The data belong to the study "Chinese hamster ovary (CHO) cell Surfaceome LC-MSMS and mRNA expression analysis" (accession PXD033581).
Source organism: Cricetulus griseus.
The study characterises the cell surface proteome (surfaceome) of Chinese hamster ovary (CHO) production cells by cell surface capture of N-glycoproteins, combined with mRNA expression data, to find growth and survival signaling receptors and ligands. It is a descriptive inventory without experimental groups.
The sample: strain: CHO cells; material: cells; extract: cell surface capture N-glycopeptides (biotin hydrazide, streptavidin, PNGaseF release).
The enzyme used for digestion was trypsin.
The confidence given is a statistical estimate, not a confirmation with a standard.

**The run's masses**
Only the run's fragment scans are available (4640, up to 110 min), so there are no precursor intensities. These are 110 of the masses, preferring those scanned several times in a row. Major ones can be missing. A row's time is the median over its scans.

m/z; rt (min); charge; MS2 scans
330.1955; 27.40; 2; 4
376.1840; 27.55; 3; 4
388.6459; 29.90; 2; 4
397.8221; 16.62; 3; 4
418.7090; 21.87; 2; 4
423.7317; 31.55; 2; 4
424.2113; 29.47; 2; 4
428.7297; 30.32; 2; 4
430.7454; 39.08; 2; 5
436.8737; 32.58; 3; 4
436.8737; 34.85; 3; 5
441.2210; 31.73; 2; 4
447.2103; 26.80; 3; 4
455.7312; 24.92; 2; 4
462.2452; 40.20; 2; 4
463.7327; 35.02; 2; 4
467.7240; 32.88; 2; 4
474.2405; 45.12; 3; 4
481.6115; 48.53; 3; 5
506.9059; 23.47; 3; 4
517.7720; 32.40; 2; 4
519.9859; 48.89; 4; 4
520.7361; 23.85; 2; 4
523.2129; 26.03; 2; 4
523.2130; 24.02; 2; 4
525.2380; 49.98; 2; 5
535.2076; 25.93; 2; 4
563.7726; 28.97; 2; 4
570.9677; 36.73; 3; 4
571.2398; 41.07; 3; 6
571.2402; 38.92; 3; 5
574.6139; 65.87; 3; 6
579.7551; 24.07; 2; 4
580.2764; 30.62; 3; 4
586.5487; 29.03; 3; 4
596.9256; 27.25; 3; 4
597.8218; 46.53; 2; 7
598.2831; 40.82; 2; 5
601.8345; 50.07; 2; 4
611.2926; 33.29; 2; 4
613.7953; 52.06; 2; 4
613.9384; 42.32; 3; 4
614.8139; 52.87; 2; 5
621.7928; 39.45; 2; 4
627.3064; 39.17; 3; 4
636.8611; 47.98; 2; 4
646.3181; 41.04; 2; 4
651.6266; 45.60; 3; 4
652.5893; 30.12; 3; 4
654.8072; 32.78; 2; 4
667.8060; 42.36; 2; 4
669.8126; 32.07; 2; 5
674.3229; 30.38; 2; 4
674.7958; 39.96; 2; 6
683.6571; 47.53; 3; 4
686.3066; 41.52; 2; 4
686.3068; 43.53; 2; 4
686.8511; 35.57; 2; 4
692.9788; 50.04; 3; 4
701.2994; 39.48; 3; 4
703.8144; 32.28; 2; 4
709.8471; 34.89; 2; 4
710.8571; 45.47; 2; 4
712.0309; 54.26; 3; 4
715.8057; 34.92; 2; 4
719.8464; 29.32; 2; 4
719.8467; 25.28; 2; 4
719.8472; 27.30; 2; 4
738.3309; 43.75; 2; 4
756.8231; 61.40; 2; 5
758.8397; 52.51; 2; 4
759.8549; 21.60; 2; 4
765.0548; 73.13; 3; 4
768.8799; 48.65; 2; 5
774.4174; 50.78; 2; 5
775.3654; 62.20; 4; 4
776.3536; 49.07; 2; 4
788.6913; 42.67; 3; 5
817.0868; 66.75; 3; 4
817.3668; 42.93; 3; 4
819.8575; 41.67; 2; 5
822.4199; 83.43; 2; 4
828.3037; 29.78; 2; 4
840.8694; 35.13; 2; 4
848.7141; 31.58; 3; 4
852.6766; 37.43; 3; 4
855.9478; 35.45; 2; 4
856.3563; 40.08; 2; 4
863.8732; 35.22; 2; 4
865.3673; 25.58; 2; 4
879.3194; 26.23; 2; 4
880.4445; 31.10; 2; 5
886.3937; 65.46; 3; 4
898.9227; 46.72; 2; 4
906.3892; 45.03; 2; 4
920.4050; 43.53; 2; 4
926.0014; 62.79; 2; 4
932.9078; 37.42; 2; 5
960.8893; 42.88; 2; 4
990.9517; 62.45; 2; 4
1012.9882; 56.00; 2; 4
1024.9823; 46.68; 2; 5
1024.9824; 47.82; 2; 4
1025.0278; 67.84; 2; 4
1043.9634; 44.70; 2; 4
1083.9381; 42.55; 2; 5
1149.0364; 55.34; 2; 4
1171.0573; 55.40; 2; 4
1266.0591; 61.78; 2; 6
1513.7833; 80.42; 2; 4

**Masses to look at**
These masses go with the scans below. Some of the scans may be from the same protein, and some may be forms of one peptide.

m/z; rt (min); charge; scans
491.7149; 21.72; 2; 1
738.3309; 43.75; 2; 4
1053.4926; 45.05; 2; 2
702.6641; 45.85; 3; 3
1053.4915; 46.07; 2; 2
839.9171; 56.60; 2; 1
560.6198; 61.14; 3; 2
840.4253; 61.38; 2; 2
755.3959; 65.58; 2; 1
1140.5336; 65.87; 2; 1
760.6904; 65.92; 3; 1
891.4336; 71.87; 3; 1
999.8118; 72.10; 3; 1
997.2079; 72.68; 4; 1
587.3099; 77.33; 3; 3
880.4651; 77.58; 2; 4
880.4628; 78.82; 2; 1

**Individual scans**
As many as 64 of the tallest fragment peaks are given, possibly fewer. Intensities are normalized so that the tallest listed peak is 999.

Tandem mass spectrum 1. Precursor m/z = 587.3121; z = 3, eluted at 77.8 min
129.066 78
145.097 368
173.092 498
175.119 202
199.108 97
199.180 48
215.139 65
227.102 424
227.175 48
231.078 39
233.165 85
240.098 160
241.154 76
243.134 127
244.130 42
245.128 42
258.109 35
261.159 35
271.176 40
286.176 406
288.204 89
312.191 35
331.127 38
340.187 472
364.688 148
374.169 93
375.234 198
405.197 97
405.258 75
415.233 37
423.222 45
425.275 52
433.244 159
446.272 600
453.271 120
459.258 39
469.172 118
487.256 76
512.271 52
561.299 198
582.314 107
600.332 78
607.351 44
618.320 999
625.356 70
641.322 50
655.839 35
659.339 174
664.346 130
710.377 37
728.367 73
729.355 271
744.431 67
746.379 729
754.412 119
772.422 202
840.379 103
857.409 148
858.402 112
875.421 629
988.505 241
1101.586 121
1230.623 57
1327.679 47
Peptide: TALFPELLEQGN[Deamidated]ASLR
Probability: 0.99
Other contenders: -
Source protein: CD276 antigen (Cd276, A0A9J7FXR4)
Peak identities:
a2	145.10
b2	173.09
y1	175.12
internal-PE-CO	199.11
internal-LL-CO	199.18
internal-EL-CO	215.14
internal-PE	227.10
internal-LL	227.18
internal-LF-CO	233.17
internal-EQ-H2O	240.10
internal-EL	243.13
internal-FP	245.13
internal-EQ	258.11
internal-LF	261.16
y2-NH3	271.18
b3	286.18
y2	288.20
internal-GN[Deamidated]AS	331.13
internal-PEL	340.19
y7-H2O²⁺	364.69
internal-FPE	374.17
y3	375.23
b4-H2O	415.23
b4	433.24
y4	446.27
internal-PELL	453.27
internal-LFPE	487.26
y5	561.30
internal-PELLE	582.31
y6	618.32
y12-NH3²⁺	655.84
b6	659.34
y12²⁺	664.35
internal-PELLEQ	710.38
y7-H2O	728.37
y7-NH3	729.36
a7	744.43
y7	746.38
b7-H2O	754.41
b7	772.42
y8-H2O	857.41
y8-NH3	858.40
y8	875.42
y9	988.51
y10	1101.59
y11	1230.62
y12	1327.68

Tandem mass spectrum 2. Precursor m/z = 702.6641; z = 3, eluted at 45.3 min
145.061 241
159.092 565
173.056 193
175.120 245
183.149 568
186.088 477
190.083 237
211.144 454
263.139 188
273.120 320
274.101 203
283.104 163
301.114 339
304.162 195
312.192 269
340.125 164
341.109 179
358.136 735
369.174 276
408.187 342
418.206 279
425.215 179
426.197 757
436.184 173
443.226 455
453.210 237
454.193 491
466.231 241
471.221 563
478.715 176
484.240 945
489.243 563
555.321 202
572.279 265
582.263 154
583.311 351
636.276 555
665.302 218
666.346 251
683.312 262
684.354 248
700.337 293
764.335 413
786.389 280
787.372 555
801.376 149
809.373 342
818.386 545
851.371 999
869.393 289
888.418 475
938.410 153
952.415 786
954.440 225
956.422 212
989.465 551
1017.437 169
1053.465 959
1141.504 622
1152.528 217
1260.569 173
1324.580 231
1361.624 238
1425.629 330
Peptide: DGQGLPLTGN[Deamidated]VTTSQM[Oxidation]ANER
Probability: 0.95
Other contenders: -
Source protein: CD276 antigen (Cd276, A0A9J7FXR4)
Peak identities:
a2	145.06
b2	173.06
y1	175.12
internal-LP-CO	183.15
internal-GQ	186.09
internal-LP	211.14
a3	273.12
b3-H2O	283.10
b3	301.11
y2	304.16
internal-PLT	312.19
b4-H2O	340.13
b4-NH3	341.11
b4	358.14
y3	418.21
a5	443.23
b5-H2O	453.21
b5-NH3	454.19
b5	471.22
internal-PLTGN[Deamidated]	484.24
y4	489.24
y5-CH4SO	572.28
internal-PLTGN[Deamidated]V	583.31
y5	636.28
y6-CH4SO	700.34
y6	764.34
y15-CH4SO²⁺	786.39
y7-CH4SO	787.37
y15-H2O²⁺	809.37
y15²⁺	818.39
y7	851.37
y8-CH4SO	888.42
y8	952.42
y9-CH4SO	989.47
y9	1053.47
y10	1152.53
y12	1324.58
y13-CH4SO	1361.62
y13	1425.63

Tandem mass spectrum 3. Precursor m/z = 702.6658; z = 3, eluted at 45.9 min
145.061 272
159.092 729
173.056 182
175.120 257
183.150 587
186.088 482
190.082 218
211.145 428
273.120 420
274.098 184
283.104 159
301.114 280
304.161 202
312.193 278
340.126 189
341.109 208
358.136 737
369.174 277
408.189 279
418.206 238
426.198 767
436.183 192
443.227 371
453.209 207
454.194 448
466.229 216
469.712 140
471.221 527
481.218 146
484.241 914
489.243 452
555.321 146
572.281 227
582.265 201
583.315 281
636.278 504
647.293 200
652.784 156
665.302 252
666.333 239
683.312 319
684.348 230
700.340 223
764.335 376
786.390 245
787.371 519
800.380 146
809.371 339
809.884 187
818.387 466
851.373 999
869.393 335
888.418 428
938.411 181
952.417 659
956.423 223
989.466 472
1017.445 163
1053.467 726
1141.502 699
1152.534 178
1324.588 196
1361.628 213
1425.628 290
The same precursor as scan 2. The peaks in common include scan 2's y6, y7, y8, y9, y10, y12, y13 and y15²⁺.
Peptide: DGQGLPLTGN[Deamidated]VTTSQM[Oxidation]ANER
Probability: 0.95
Other contenders: -
Source protein: CD276 antigen (Cd276, A0A9J7FXR4)
Peak identities:
a2	145.06
b2	173.06
y1	175.12
internal-LP-CO	183.15
internal-GQ	186.09
internal-LP	211.15
a3	273.12
b3-H2O	283.10
b3	301.11
y2	304.16
internal-PLT	312.19
b4-H2O	340.13
b4-NH3	341.11
b4	358.14
y3	418.21
a5	443.23
b5-H2O	453.21
b5-NH3	454.19
b5	471.22
internal-PLTGN[Deamidated]	484.24
y4	489.24
y5-CH4SO	572.28
y5	636.28
y6-CH4SO	700.34
y6	764.34
y15-CH4SO²⁺	786.39
y7-CH4SO	787.37
y15²⁺	818.39
y7	851.37
y8-CH4SO	888.42
y8	952.42
y9-CH4SO	989.47
y9	1053.47
y10	1152.53
y12	1324.59
y13-CH4SO	1361.63
y13	1425.63

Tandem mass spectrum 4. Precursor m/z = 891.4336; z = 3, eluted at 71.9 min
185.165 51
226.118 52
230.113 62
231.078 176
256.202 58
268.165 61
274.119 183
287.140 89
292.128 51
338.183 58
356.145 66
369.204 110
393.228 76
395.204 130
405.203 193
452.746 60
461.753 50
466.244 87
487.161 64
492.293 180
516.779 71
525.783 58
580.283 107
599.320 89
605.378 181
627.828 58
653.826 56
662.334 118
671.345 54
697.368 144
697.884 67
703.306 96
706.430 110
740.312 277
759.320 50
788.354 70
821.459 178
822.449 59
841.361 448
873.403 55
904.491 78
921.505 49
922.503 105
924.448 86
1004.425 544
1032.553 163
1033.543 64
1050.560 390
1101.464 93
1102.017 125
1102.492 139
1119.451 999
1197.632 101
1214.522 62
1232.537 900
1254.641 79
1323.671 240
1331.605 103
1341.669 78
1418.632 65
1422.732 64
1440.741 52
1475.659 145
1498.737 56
Peptide: GVVHVLTDTQFGSVINYTC[+58.0055]NAGYR
Probability: 0.90
Other contenders: -
Source protein: Complement component receptor 1-like protein (Cr1l, A0A9J7G080)
Peak identities:
internal-TQ	230.11
internal-FGS-H2O	274.12
internal-FGS	292.13
y2	338.18
b4	393.23
y3	395.20
b9-H2O²⁺	452.75
b9²⁺	461.75
y4	466.24
b5	492.29
b10-H2O²⁺	516.78
b10²⁺	525.78
y5	580.28
b11²⁺	599.32
b6	605.38
b12²⁺	627.83
b13-H2O²⁺	662.33
b13²⁺	671.35
b7	706.43
b8	821.46
b9-H2O	904.49
b9	922.50
b10-H2O	1032.55
b10-NH3	1033.54
b10	1050.56
y9	1119.45
b11	1197.63
y10-H2O	1214.52
y10	1232.54
b12	1254.64
b13-H2O	1323.67
y11	1331.61
b13	1341.67
y12	1418.63
b14-H2O	1422.73
b14	1440.74
y13	1475.66

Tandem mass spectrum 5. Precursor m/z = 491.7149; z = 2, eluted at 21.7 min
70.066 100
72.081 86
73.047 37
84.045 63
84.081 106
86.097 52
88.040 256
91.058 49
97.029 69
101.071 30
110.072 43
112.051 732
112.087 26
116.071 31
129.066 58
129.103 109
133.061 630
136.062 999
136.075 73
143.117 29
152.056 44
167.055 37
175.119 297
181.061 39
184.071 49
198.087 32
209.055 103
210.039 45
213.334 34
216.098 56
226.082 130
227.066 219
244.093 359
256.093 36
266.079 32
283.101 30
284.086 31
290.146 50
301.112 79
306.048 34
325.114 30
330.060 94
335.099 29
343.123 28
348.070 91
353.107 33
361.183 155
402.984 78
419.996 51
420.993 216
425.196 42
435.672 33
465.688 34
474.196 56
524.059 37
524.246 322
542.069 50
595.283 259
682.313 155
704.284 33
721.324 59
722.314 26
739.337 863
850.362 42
Peptide: DQGSAYAN[Deamidated]R
Probability: 0.99
Other contenders: -
Source protein: CD276 antigen (Cd276, A0A9J7FXR4)
Peak identities:
imm Q-NH3	84.05
a1	88.04
imm Q	101.07
imm R-NH3	112.09
imm Y	136.08
y1	175.12
a2	216.10
b2-H2O	226.08
b2-NH3	227.07
b2	244.09
b3-H2O	283.10
b3-NH3	284.09
y2	290.15
b3	301.11
y3	361.18
y8-H2O²⁺	425.20
y4	524.25
y5	595.28
y6	682.31
y7-H2O	721.32
y7-NH3	722.31
y7	739.34
y8-NH3	850.36

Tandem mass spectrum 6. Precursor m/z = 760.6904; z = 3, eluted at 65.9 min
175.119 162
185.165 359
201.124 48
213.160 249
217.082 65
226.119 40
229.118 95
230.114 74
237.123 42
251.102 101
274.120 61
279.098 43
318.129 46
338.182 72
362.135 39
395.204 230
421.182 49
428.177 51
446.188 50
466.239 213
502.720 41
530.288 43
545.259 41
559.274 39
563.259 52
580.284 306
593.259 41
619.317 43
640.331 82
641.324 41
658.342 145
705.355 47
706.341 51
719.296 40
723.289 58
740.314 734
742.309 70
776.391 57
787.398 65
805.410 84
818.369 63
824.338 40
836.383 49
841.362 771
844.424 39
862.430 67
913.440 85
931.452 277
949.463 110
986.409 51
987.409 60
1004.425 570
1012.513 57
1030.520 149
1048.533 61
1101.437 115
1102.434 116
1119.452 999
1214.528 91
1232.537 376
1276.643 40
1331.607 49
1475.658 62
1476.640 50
Relative to scan 4, this peptide measures about 392.23 Da lighter. Shared peaks include scan 4's y2, y3, y4, y5, y9, y10, y11 and y13. Shifted by that mass: scan 4's b10 to 658.34 (b6 here), b11 to 805.41 (b7 here), b12 to 862.43 (b8 here), b14 to 1048.53 (b10 here).
Peptide: VLTDTQFGSVINYTC[+58.0055]NAGYR
Probability: 0.90
Other contenders: -
Source protein: Complement component receptor 1-like protein (Cr1l, A0A9J7G080)
Peak identities:
y1	175.12
a2	185.17
b2	213.16
internal-TD	217.08
internal-TQ	230.11
internal-TDT	318.13
y2	338.18
y3	395.20
internal-TDTQ	446.19
y4	466.24
y5-NH3	563.26
y5	580.28
b6-H2O	640.33
b6	658.34
b7-H2O	787.40
b7	805.41
y7-H2O	824.34
b8-H2O	844.42
b8	862.43
b9-H2O	931.45
b9	949.46
y8-H2O	987.41
b10-H2O	1030.52
b10	1048.53
y9-H2O	1101.44
y9-NH3	1102.43
y9	1119.45
y10-H2O	1214.53
y10	1232.54
y11	1331.61
y13	1475.66

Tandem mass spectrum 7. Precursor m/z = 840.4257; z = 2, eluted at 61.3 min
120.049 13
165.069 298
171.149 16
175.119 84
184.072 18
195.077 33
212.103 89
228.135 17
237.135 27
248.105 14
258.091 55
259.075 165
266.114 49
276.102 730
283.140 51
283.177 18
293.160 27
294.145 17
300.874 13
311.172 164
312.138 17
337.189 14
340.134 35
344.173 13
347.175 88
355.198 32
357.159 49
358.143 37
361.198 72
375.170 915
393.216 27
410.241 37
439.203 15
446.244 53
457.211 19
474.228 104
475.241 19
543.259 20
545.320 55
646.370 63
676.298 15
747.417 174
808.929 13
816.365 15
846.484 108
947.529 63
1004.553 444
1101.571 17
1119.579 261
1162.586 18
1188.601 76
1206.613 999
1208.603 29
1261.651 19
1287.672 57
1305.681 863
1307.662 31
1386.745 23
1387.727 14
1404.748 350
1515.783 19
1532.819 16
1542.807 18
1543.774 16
Peptide: M[Oxidation]QVVSN[Deamidated]GTVTTALWR
Probability: 0.99
Other contenders: -
Source protein: Solute carrier family 12 member 7 isoform X3 (Slc12a7, A0A8C2M7G0)
Peak identities:
a1	120.05
y1	175.12
b2-CH4SO	212.10
internal-QV	228.14
a2	248.11
b2-H2O	258.09
b2-NH3	259.08
b2	276.10
b3-CH4SO	311.17
y2-NH3	344.17
a3	347.18
b3-H2O	357.16
b3-NH3	358.14
y2	361.20
b3	375.17
b4-CH4SO	410.24
b4-NH3	457.21
b5-H2O	543.26
y4	545.32
y5	646.37
b6	676.30
y6	747.42
y7	846.48
y8	947.53
y9	1004.55
y10-H2O	1101.57
y10	1119.58
y11-H2O	1188.60
y11	1206.61
y12-H2O	1287.67
y12	1305.68
y13-H2O	1386.75
y13-NH3	1387.73
y13	1404.75
y14-NH3	1515.78
y14	1532.82

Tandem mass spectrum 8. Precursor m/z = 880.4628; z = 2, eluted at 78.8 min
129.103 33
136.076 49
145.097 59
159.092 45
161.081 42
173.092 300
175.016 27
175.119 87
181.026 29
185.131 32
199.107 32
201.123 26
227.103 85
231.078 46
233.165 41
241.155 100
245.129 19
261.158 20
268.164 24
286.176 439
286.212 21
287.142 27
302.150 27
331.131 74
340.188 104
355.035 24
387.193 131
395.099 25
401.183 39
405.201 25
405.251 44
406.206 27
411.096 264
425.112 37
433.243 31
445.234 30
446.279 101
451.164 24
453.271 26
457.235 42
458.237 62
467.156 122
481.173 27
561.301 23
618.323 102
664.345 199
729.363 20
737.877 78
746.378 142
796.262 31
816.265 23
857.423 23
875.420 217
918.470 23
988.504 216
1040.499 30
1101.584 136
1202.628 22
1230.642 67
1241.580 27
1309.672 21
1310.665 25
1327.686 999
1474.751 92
Same neutral mass as scan 1, in a different charge state. Shared peaks include scan 1's y5, y6, y7, y8, y9, y10, y12 and y12²⁺.
Peptide: TALFPELLEQGN[Deamidated]ASLR
Probability: 0.98
Other contenders: -
Source protein: CD276 antigen (Cd276, A0A9J7FXR4)
Peak identities:
a2	145.10
b2	173.09
y1	175.12
internal-PE-CO	199.11
internal-SL	201.12
internal-PE	227.10
internal-LF-CO	233.17
internal-FP	245.13
internal-LF	261.16
b3-H2O	268.16
b3	286.18
internal-PEL	340.19
a4	405.25
b4	433.24
internal-PELL	453.27
y5	561.30
y6	618.32
y12²⁺	664.35
y13²⁺	737.88
y7	746.38
y8	875.42
y9	988.50
y10	1101.58
y12-H2O	1309.67
y12-NH3	1310.67
y12	1327.69
y13	1474.75

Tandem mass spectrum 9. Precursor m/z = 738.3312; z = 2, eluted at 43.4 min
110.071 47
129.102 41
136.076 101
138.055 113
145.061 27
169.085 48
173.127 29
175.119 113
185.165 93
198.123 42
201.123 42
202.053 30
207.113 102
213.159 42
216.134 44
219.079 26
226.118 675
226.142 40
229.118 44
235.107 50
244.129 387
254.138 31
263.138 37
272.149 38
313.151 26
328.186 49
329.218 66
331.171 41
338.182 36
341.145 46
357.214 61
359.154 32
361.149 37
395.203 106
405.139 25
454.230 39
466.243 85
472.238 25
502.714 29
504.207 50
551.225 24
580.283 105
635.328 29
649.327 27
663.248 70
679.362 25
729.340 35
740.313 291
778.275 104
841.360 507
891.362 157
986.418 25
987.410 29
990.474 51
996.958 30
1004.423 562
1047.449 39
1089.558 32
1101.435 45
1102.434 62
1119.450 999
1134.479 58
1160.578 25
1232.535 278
Against scan 6, the neutral mass is about 804.40 Da lighter. Shared peaks include that scan's y1, y2, y3, y4, y5, y9 and y10. Shifted by that mass: scan 6's b9 to 145.06 (b2 here), b10 to 244.13 (b3 here).
Peptide: GSVINYTC[+58.0055]NAGYR
Probability: 0.90
Other contenders: -
Source protein: Complement component receptor 1-like protein (Cr1l, A0A9J7G080)
Peak identities:
imm Y	136.08
b2	145.06
y1	175.12
internal-VI-CO	185.17
internal-VI	213.16
a3	216.13
b3-H2O	226.12
b3	244.13
a4	329.22
y2	338.18
b4	357.21
y3	395.20
b5-NH3	454.23
y4	466.24
y9-H2O²⁺	551.23
y5	580.28
y9-H2O	1101.44
y9-NH3	1102.43
y9	1119.45
y10	1232.54

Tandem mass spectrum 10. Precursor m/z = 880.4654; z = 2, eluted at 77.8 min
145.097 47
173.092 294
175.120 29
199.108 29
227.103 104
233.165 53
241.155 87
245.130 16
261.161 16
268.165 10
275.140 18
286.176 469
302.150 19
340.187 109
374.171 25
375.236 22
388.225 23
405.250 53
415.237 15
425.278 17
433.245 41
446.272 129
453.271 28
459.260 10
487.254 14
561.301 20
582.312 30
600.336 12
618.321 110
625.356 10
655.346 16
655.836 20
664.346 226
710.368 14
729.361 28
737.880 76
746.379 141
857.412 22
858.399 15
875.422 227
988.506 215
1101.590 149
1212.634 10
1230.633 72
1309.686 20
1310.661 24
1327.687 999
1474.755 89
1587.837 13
The same neutral mass as scan 1, in a different charge state and at about the same time. Shared peaks include that scan's y6, y7, y8, y9, y10, y11, y12 and y12²⁺.
Peptide: TALFPELLEQGN[Deamidated]ASLR
Probability: 0.99
Other contenders: -
Source protein: CD276 antigen (Cd276, A0A9J7FXR4)
Peak identities:
a2	145.10
b2	173.09
y1	175.12
internal-PE-CO	199.11
internal-PE	227.10
internal-LF-CO	233.17
internal-FP	245.13
internal-LF	261.16
b3-H2O	268.17
b3	286.18
internal-PEL	340.19
internal-FPE	374.17
y3	375.24
a4	405.25
b4-H2O	415.24
b4	433.25
y4	446.27
internal-PELL	453.27
internal-LFPE	487.25
y5	561.30
internal-PELLE	582.31
y6	618.32
y12-H2O²⁺	655.35
y12-NH3²⁺	655.84
y12²⁺	664.35
internal-PELLEQ	710.37
y13²⁺	737.88
y7	746.38
y8-H2O	857.41
y8-NH3	858.40
y8	875.42
y9	988.51
y10	1101.59
y11	1230.63
y12-H2O	1309.69
y12-NH3	1310.66
y12	1327.69
y13	1474.76
y14	1587.84

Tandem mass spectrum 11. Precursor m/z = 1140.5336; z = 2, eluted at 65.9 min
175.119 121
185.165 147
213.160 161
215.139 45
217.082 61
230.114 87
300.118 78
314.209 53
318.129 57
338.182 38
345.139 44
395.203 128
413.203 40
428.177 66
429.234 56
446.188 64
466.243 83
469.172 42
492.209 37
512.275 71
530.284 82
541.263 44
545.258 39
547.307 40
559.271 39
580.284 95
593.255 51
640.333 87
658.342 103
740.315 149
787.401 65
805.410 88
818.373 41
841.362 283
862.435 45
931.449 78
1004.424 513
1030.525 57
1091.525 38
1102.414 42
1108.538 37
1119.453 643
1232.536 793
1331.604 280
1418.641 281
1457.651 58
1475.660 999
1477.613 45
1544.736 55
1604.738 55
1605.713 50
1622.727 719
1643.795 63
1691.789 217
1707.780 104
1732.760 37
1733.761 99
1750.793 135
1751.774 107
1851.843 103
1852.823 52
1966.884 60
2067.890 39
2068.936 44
Same neutral mass as scan 6, in a different charge state and at about the same time. Recurring here: scan 6's y2, y3, y4, y5, y9, y10, y11 and y13.
Peptide: VLTDTQFGSVINYTC[+58.0055]NAGYR
Probability: 0.90
Other contenders: -
Source protein: Complement component receptor 1-like protein (Cr1l, A0A9J7G080)
Peak identities:
y1	175.12
a2	185.17
b2	213.16
internal-LT	215.14
internal-TD	217.08
internal-TQ	230.11
internal-TDT-H2O	300.12
b3	314.21
internal-TDT	318.13
y2	338.18
internal-DTQ	345.14
y3	395.20
b4	429.23
internal-TDTQ	446.19
y4	466.24
internal-DTQF	492.21
b5-H2O	512.28
b5	530.28
y5	580.28
b6-H2O	640.33
b6	658.34
b7-H2O	787.40
b7	805.41
b8	862.44
b9-H2O	931.45
b10-H2O	1030.53
y9-NH3	1102.41
y9	1119.45
y10	1232.54
y11	1331.60
y12	1418.64
y13-H2O	1457.65
y13	1475.66
y14-NH3	1605.71
y14	1622.73
y15-H2O	1732.76
y15-NH3	1733.76
y15	1750.79
y16	1851.84
y17	1966.88
y18	2067.89

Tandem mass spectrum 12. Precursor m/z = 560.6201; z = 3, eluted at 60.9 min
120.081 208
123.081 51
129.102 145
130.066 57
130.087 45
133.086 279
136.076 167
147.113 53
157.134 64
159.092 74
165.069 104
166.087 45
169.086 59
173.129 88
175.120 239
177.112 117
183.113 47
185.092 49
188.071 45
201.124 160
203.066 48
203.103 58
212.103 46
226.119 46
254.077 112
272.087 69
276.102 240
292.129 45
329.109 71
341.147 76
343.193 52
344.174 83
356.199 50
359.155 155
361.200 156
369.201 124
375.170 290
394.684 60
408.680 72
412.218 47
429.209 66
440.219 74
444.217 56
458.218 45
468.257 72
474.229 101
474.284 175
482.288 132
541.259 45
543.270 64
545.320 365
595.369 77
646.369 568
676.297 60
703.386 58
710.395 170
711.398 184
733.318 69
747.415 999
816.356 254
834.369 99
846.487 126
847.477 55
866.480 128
Same neutral mass as scan 7, in a different charge state and at about the same time. Recurring here: scan 7's b3, b6, y1, y2, y4, y5, y6 and y7.
Peptide: M[Oxidation]QVVSN[Deamidated]GTVTTALWR
Probability: 0.95
Other contenders: -
Source protein: Solute carrier family 12 member 7 isoform X3 (Slc12a7, A0A8C2M7G0)
Peak identities:
imm W	159.09
internal-TV-CO	173.13
y1	175.12
internal-TV-H2O	183.11
internal-TT-H2O	185.09
internal-TV	201.12
internal-SN[Deamidated]	203.07
internal-TT	203.10
b2-CH4SO	212.10
b2	276.10
y2-NH3	344.17
internal-VSN[Deamidated]G	359.16
y2	361.20
b3	375.17
y3	474.28
y4	545.32
y5	646.37
b6	676.30
b7	733.32
y6	747.42
b8-H2O	816.36
b8	834.37
y7	846.49

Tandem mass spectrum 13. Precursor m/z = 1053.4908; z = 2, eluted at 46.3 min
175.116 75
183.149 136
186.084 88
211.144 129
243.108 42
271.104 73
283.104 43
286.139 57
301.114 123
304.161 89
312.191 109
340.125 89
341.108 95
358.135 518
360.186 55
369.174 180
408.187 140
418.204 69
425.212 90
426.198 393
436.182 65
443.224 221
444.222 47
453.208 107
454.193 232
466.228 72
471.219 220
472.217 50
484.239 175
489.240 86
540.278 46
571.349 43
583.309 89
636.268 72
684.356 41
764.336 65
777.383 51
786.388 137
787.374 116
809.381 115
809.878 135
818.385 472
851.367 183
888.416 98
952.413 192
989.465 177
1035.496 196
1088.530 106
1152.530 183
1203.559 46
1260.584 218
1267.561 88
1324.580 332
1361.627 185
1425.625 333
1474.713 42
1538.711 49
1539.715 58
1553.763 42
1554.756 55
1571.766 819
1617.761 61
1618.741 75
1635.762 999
The same neutral mass as scan 2, at another charge. Shared peaks include scan 2's y4, y6, y7, y8, y10, y12, y13 and y15²⁺.
Peptide: DGQGLPLTGN[Deamidated]VTTSQM[Oxidation]ANER
Probability: 0.99
Other contenders: -
Source protein: CD276 antigen (Cd276, A0A9J7FXR4)
Peak identities:
y1	175.12
internal-LP-CO	183.15
internal-LP	211.14
internal-GQG	243.11
b3-H2O	283.10
b3	301.11
y2	304.16
internal-PLT	312.19
b4-H2O	340.13
b4-NH3	341.11
b4	358.14
y3	418.20
a5	443.22
b5-H2O	453.21
b5-NH3	454.19
b5	471.22
y4-NH3	472.22
internal-PLTGN[Deamidated]	484.24
y4	489.24
internal-PLTGN[Deamidated]V	583.31
y6	764.34
y15-CH4SO²⁺	786.39
y7-CH4SO	787.37
y15-H2O²⁺	809.38
y15-NH3²⁺	809.88
y15²⁺	818.39
y7	851.37
y8-CH4SO	888.42
y8	952.41
y9-CH4SO	989.47
y10-CH4SO	1088.53
y10	1152.53
y11-CH4SO	1203.56
y12-CH4SO	1260.58
y11	1267.56
y12	1324.58
y13-CH4SO	1361.63
y13	1425.63
y14-CH4SO	1474.71
y14	1538.71
y14 M+1	1539.72
y15-CH4SO	1571.77
y15-NH3	1618.74
y15	1635.76

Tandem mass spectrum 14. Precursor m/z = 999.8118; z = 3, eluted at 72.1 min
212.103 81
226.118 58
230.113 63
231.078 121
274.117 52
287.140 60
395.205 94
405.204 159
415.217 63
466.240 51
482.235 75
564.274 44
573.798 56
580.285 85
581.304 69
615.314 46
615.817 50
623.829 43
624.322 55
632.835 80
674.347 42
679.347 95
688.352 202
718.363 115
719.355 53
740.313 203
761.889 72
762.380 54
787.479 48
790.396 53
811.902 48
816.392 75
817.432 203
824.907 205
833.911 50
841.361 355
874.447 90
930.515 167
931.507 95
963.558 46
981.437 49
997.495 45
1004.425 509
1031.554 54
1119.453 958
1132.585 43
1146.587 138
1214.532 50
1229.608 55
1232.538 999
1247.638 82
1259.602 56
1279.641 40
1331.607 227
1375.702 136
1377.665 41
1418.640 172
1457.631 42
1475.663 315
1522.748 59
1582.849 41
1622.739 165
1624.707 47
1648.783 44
Against scan 4, the neutral mass is about 325.13 Da heavier. The peaks in common include that scan's y3, y4, y5, y9, y10, y11, y12 and y13. Moved by the same mass: scan 4's b4 to 718.36 (b7 here), b5 to 817.43 (b8 here), b6 to 930.52 (b9 here), b8 to 1146.59 (b11 here), b9 to 1247.64 (b12 here).
Peptide: PNNGVVHVLTDTQFGSVINYTC[+58.0055]NAGYR
Probability: 0.90
Other contenders: -
Source protein: Complement component receptor 1-like protein (Cr1l, A0A9J7G080)
Peak identities:
b2	212.10
internal-TQ	230.11
y3	395.21
y4	466.24
b5	482.24
b6-NH3	564.27
b11²⁺	573.80
y5	580.29
b6	581.30
b12-H2O²⁺	615.31
b12-H2O²⁺ M+1	615.82
b12²⁺	624.32
b13-H2O²⁺	679.35
b13²⁺	688.35
b7	718.36
b14²⁺	761.89
b15²⁺	790.40
b8	817.43
b16-H2O²⁺	824.91
b16²⁺	833.91
b17-H2O²⁺	874.45
b9	930.52
y9	1119.45
b11	1146.59
y10-H2O	1214.53
y10	1232.54
b12	1247.64
y11	1331.61
b13	1375.70
y12	1418.64
y13	1475.66
y14	1622.74

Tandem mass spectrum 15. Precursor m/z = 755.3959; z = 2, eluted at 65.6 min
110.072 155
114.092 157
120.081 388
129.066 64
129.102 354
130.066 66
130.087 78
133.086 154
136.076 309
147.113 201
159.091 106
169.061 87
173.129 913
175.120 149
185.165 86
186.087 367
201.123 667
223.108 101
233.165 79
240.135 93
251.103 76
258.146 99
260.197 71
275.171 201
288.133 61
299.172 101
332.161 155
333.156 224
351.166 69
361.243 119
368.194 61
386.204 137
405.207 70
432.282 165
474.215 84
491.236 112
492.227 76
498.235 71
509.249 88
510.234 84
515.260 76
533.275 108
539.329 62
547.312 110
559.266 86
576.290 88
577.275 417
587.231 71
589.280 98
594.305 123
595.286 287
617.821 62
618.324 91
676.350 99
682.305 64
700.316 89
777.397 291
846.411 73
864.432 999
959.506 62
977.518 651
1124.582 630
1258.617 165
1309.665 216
Peptide: SLGQFLSTEN[Deamidated]ATIK
Probability: 0.99
Other contenders: -
Source protein: Adhesion G protein-coupled receptor L2 (Adgrl2, A0A8C2LI82)
Peak identities:
imm F	120.08
y1-H2O	129.10
y1-NH3	130.09
y1	147.11
a2	173.13
internal-GQ	186.09
b2	201.12
b3-H2O	240.14
b3	258.15
y2	260.20
internal-LGQ	299.17
internal-GQF	333.16
y3	361.24
b4-H2O	368.19
b4	386.20
y4	432.28
b5-H2O	515.26
b5	533.28
y5	547.31
y11-H2O²⁺	617.82
y11-H2O²⁺ M+1	618.32
y6	676.35
y7	777.40
y8-H2O	846.41
y8	864.43
y9-H2O	959.51
y9	977.52
y10	1124.58
y12	1309.67

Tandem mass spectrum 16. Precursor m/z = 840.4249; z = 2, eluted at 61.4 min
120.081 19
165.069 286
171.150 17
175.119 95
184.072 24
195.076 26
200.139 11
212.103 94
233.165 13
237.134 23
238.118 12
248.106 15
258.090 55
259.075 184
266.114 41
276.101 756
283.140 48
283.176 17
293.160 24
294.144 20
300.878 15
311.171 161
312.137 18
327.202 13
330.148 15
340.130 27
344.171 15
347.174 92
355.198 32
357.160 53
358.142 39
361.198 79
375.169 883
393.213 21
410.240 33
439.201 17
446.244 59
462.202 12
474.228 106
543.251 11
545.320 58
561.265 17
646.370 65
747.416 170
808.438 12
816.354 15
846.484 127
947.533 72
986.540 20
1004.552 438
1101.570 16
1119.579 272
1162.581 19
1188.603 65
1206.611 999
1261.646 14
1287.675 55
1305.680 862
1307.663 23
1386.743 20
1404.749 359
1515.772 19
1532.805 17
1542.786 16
The same precursor as scan 7 and at about the same time. The peaks in common include that scan's y7, y8, y9, y10, y11, y12, y13 and y14.
Peptide: M[Oxidation]QVVSN[Deamidated]GTVTTALWR
Probability: 0.99
Other contenders: -
Source protein: Solute carrier family 12 member 7 isoform X3 (Slc12a7, A0A8C2M7G0)
Peak identities:
y1	175.12
b2-CH4SO	212.10
a2	248.11
b2-H2O	258.09
b2-NH3	259.08
b2	276.10
b3-CH4SO	311.17
internal-QVV	327.20
y2-NH3	344.17
a3	347.17
b3-H2O	357.16
b3-NH3	358.14
y2	361.20
b3	375.17
b4-CH4SO	410.24
y4	545.32
b5	561.27
y5	646.37
y6	747.42
b8-H2O	816.35
y7	846.48
y8	947.53
y9-H2O	986.54
y9	1004.55
y10-H2O	1101.57
y10	1119.58
y11-H2O	1188.60
y11	1206.61
y12-H2O	1287.68
y12	1305.68
y13-H2O	1386.74
y13	1404.75
y14-NH3	1515.77
y14	1532.81

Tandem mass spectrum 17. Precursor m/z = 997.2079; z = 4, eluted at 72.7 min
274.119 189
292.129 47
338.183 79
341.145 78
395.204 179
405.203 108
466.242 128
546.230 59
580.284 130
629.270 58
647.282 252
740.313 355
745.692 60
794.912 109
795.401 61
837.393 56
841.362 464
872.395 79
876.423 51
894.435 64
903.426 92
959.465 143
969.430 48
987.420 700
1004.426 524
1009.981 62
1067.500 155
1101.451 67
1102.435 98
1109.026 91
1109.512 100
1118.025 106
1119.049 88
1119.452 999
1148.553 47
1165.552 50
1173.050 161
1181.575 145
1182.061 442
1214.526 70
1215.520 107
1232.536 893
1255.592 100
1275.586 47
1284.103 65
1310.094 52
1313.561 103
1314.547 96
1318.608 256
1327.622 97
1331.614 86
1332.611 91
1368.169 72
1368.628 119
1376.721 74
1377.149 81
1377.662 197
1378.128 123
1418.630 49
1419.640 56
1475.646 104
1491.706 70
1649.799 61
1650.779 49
Peptide: KQC[+58.0055]ETPQDPNNGVVHVLTDTQFGSVINYTC[+58.0055]NAGYR with an M+1 precursor
Probability: 0.90
Other contenders: -
Source protein: Complement component receptor 1-like protein (Cr1l, A0A9J7G080)
Peak identities:
internal-FGS-H2O	274.12
internal-FGS	292.13
y2	338.18
internal-PQD	341.15
y3	395.20
y4	466.24
y5	580.28
b20³⁺	745.69
b22³⁺	837.39
b17²⁺	959.47
b18²⁺	1009.98
b19²⁺	1067.50
y9-H2O	1101.45
y9-NH3	1102.44
b20-H2O²⁺	1109.03
b20-NH3²⁺	1109.51
b20²⁺	1118.03
y9	1119.45
b21-H2O²⁺	1173.05
b21²⁺	1182.06
y10-H2O	1214.53
y10-NH3	1215.52
y10	1232.54
b22²⁺	1255.59
b23-NH3²⁺	1275.59
b23²⁺	1284.10
b11	1313.56
b24-H2O²⁺	1318.61
b24²⁺	1327.62
y11	1331.61
y11 M+1	1332.61
b25-NH3²⁺	1368.63
b25²⁺	1377.15
b25²⁺ M+1	1377.66
y12	1418.63
y12 M+1	1419.64
y13	1475.65

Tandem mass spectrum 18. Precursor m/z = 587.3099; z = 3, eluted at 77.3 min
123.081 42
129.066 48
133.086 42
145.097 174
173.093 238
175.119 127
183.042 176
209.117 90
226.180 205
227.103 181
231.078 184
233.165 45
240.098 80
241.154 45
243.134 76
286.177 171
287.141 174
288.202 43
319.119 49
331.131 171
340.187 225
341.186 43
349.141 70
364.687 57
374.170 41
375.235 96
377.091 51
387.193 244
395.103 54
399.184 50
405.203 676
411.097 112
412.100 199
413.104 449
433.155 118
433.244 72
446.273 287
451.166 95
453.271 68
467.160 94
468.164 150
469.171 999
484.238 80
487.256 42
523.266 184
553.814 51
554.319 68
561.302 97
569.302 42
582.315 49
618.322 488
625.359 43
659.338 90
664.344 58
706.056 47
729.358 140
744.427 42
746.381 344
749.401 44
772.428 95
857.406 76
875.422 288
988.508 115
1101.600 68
Same neutral mass as scan 8, in a different charge state. Shared peaks include scan 8's y1, y5, y6, y7, y8, y9, y10 and y12²⁺.
Peptide: TALFPELLEQGN[Deamidated]ASLR
Probability: 0.99
Other contenders: -
Source protein: CD276 antigen (Cd276, A0A9J7FXR4)
Peak identities:
a2	145.10
b2	173.09
y1	175.12
b3	286.18
y2	288.20
internal-PEL	340.19
y7-H2O²⁺	364.69
internal-FPE	374.17
y3	375.24
b4	433.24
y4	446.27
internal-PELL	453.27
internal-LFPE	487.26
y5	561.30
internal-PELLE	582.32
y6	618.32
b6	659.34
y12²⁺	664.34
y7-NH3	729.36
a7	744.43
y7	746.38
b7	772.43
y8-H2O	857.41
y8	875.42
y9	988.51
y10	1101.60

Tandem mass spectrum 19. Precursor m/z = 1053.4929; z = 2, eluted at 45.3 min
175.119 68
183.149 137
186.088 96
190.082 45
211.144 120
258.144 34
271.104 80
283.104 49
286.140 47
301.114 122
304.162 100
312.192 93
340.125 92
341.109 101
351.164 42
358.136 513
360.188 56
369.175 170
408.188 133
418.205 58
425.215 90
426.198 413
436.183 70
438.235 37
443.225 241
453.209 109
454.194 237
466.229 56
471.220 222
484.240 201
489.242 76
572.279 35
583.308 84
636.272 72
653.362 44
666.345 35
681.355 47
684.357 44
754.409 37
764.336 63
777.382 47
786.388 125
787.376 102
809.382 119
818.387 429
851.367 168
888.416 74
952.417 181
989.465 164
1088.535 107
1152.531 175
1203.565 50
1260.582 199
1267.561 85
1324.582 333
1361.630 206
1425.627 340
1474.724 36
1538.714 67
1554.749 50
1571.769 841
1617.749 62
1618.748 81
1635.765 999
Same neutral mass as scan 2, in a different charge state and at about the same time. Shared peaks include scan 2's y5, y6, y7, y8, y10, y12, y13 and y15²⁺.
Peptide: DGQGLPLTGN[Deamidated]VTTSQM[Oxidation]ANER
Probability: 0.99
Other contenders: -
Source protein: CD276 antigen (Cd276, A0A9J7FXR4)
Peak identities:
y1	175.12
internal-LP-CO	183.15
internal-GQ	186.09
internal-LP	211.14
b3-H2O	283.10
b3	301.11
y2	304.16
internal-PLT	312.19
b4-H2O	340.13
b4-NH3	341.11
b4	358.14
y3	418.21
a5	443.23
b5-H2O	453.21
b5-NH3	454.19
b5	471.22
internal-PLTGN[Deamidated]	484.24
y4	489.24
y5-CH4SO	572.28
internal-PLTGN[Deamidated]V	583.31
y5	636.27
a7	653.36
b7	681.36
y6	764.34
y15-CH4SO²⁺	786.39
y15-H2O²⁺	809.38
y15²⁺	818.39
y7	851.37
y8-CH4SO	888.42
y8	952.42
y9-CH4SO	989.47
y10-CH4SO	1088.54
y10	1152.53
y11-CH4SO	1203.57
y12-CH4SO	1260.58
y11	1267.56
y12	1324.58
y13-CH4SO	1361.63
y13	1425.63
y14	1538.71
y15-CH4SO	1571.77
b16	1617.75
y15-NH3	1618.75
y15	1635.77

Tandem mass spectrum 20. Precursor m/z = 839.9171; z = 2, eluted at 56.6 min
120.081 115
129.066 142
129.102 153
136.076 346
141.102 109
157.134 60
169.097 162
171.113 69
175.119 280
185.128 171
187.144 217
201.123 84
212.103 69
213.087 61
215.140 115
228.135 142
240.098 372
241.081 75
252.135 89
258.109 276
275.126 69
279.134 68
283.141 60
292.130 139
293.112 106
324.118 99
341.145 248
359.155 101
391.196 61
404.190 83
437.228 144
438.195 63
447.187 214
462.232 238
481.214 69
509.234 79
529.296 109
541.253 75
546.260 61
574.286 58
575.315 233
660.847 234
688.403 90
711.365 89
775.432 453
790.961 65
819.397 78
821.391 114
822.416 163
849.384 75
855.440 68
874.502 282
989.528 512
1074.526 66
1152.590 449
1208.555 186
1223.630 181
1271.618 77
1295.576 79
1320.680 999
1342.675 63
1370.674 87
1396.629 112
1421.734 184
Peptide: EQTPAYN[Deamidated]VSIIATDR
Probability: 0.99
Other contenders: -
Source protein: Protocadherin gamma-B2 (I79_016071, G3HYE6)
Peak identities:
imm Y	136.08
internal-PA-CO	141.10
internal-IA-CO	157.13
internal-PA	169.10
y1	175.12
internal-IA	185.13
internal-SI	201.12
b2-H2O	240.10
b2-NH3	241.08
b2	258.11
b3-H2O	341.15
b3	359.16
y3	391.20
b4-H2O	438.20
internal-PAYN[Deamidated]	447.19
y4	462.23
b5-H2O	509.23
internal-PAYN[Deamidated]V	546.26
y5	575.32
y12²⁺	660.85
y6	688.40
y13²⁺	711.37
y7	775.43
y8	874.50
y9	989.53
y10	1152.59
y11	1223.63
b12-NH3	1271.62
y12	1320.68
y13	1421.73

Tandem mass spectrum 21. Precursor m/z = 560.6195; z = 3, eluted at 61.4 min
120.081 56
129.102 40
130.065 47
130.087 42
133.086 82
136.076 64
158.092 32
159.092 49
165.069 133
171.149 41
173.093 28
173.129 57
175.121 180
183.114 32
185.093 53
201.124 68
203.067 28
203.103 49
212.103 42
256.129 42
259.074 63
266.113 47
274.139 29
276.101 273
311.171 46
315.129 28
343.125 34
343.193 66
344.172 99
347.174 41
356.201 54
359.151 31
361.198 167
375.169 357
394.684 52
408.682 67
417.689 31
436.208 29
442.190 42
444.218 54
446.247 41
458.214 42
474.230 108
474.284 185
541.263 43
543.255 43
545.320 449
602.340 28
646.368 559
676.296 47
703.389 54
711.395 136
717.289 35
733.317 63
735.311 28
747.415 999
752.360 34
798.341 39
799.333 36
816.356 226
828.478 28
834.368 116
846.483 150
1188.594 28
Same neutral mass as scan 7, at another charge and at about the same time. Shared peaks include scan 7's b3, b6, y1, y2, y4, y5, y6 and y7.
Peptide: M[Oxidation]QVVSN[Deamidated]GTVTTALWR
Probability: 0.98
Other contenders: -
Source protein: Solute carrier family 12 member 7 isoform X3 (Slc12a7, A0A8C2M7G0)
Peak identities:
y1-NH3	158.09
imm W	159.09
internal-TA	173.09
internal-TV-CO	173.13
y1	175.12
internal-TV-H2O	183.11
internal-TT-H2O	185.09
internal-TV	201.12
internal-SN[Deamidated]	203.07
internal-TT	203.10
b2-CH4SO	212.10
internal-TTA-H2O	256.13
b2-NH3	259.07
internal-TTA	274.14
b2	276.10
b3-CH4SO	311.17
y2-NH3	344.17
a3	347.17
y2	361.20
b3	375.17
y3	474.28
b5-H2O	543.26
y4	545.32
y5	646.37
b6	676.30
b7	733.32
y6	747.42
b8-H2O	816.36
y7-H2O	828.48
b8	834.37
y7	846.48
y11-H2O	1188.59

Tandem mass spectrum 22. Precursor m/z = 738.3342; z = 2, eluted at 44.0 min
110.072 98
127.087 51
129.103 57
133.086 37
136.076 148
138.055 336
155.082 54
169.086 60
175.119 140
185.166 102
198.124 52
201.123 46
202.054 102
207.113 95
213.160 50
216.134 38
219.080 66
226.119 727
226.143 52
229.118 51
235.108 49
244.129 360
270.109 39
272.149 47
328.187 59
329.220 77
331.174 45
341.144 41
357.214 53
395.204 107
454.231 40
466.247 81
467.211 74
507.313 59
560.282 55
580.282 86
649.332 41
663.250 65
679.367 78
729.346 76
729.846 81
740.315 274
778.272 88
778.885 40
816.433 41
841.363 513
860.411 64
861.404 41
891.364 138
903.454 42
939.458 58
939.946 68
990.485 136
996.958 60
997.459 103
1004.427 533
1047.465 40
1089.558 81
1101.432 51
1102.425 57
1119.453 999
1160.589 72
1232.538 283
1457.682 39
Same precursor as scan 9. Shared peaks include scan 9's b3, b4, y1, y3, y5, y9 and y10.
Peptide: GSVINYTC[+58.0055]NAGYR
Probability: 0.90
Other contenders: -
Source protein: Complement component receptor 1-like protein (Cr1l, A0A9J7G080)
Peak identities:
imm Y	136.08
y1	175.12
internal-VI-CO	185.17
internal-VI	213.16
a3	216.13
b3-H2O	226.12
b3	244.13
a4	329.22
b4	357.21
y3	395.20
b5-NH3	454.23
y5	580.28
y9-NH3	1102.43
y9	1119.45
y10	1232.54

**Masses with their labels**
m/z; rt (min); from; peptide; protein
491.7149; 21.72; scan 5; DQGSAYAN[Deamidated]R; Cd276
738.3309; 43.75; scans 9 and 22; GSVINYTC[+58.0055]NAGYR; Cr1l
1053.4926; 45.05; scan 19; DGQGLPLTGN[Deamidated]VTTSQM[Oxidation]ANER; Cd276
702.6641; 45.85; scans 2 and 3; DGQGLPLTGN[Deamidated]VTTSQM[Oxidation]ANER; Cd276
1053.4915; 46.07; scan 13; DGQGLPLTGN[Deamidated]VTTSQM[Oxidation]ANER; Cd276
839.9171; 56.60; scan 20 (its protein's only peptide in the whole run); EQTPAYN[Deamidated]VSIIATDR; Protocadherin gamma-B2 (G3HYE6) (rests on one peptide)
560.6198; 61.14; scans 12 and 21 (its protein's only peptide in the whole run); M[Oxidation]QVVSN[Deamidated]GTVTTALWR; Slc12a7 (rests on one peptide)
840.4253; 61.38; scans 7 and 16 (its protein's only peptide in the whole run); M[Oxidation]QVVSN[Deamidated]GTVTTALWR; Slc12a7 (rests on one peptide)
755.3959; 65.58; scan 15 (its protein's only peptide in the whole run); SLGQFLSTEN[Deamidated]ATIK; Adgrl2 (rests on one peptide)
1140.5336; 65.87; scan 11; VLTDTQFGSVINYTC[+58.0055]NAGYR; Cr1l
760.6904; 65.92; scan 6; VLTDTQFGSVINYTC[+58.0055]NAGYR; Cr1l
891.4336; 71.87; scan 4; GVVHVLTDTQFGSVINYTC[+58.0055]NAGYR; Cr1l
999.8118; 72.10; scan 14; PNNGVVHVLTDTQFGSVINYTC[+58.0055]NAGYR; Cr1l
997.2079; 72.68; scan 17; KQC[+58.0055]ETPQDPNNGVVHVLTDTQFGSVINYTC[+58.0055]NAGYR with an M+1 precursor; Cr1l
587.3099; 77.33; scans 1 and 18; TALFPELLEQGN[Deamidated]ASLR; Cd276
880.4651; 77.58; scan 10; TALFPELLEQGN[Deamidated]ASLR; Cd276
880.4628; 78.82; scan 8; TALFPELLEQGN[Deamidated]ASLR; Cd276

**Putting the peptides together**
- Scans 1, 2, 3, 5, 8, 10, 13, 18 and 19: 3 peptides of CD276 antigen (Cd276, A0A9J7FXR4). These scans cover residues 110-134 and 206-225 of its 360 residues.
- Scans 4, 6, 9, 11, 14, 17 and 22: 5 peptides of Complement component receptor 1-like protein (Cr1l, A0A9J7G080). These scans cover residues 102-136 of its 491 residues.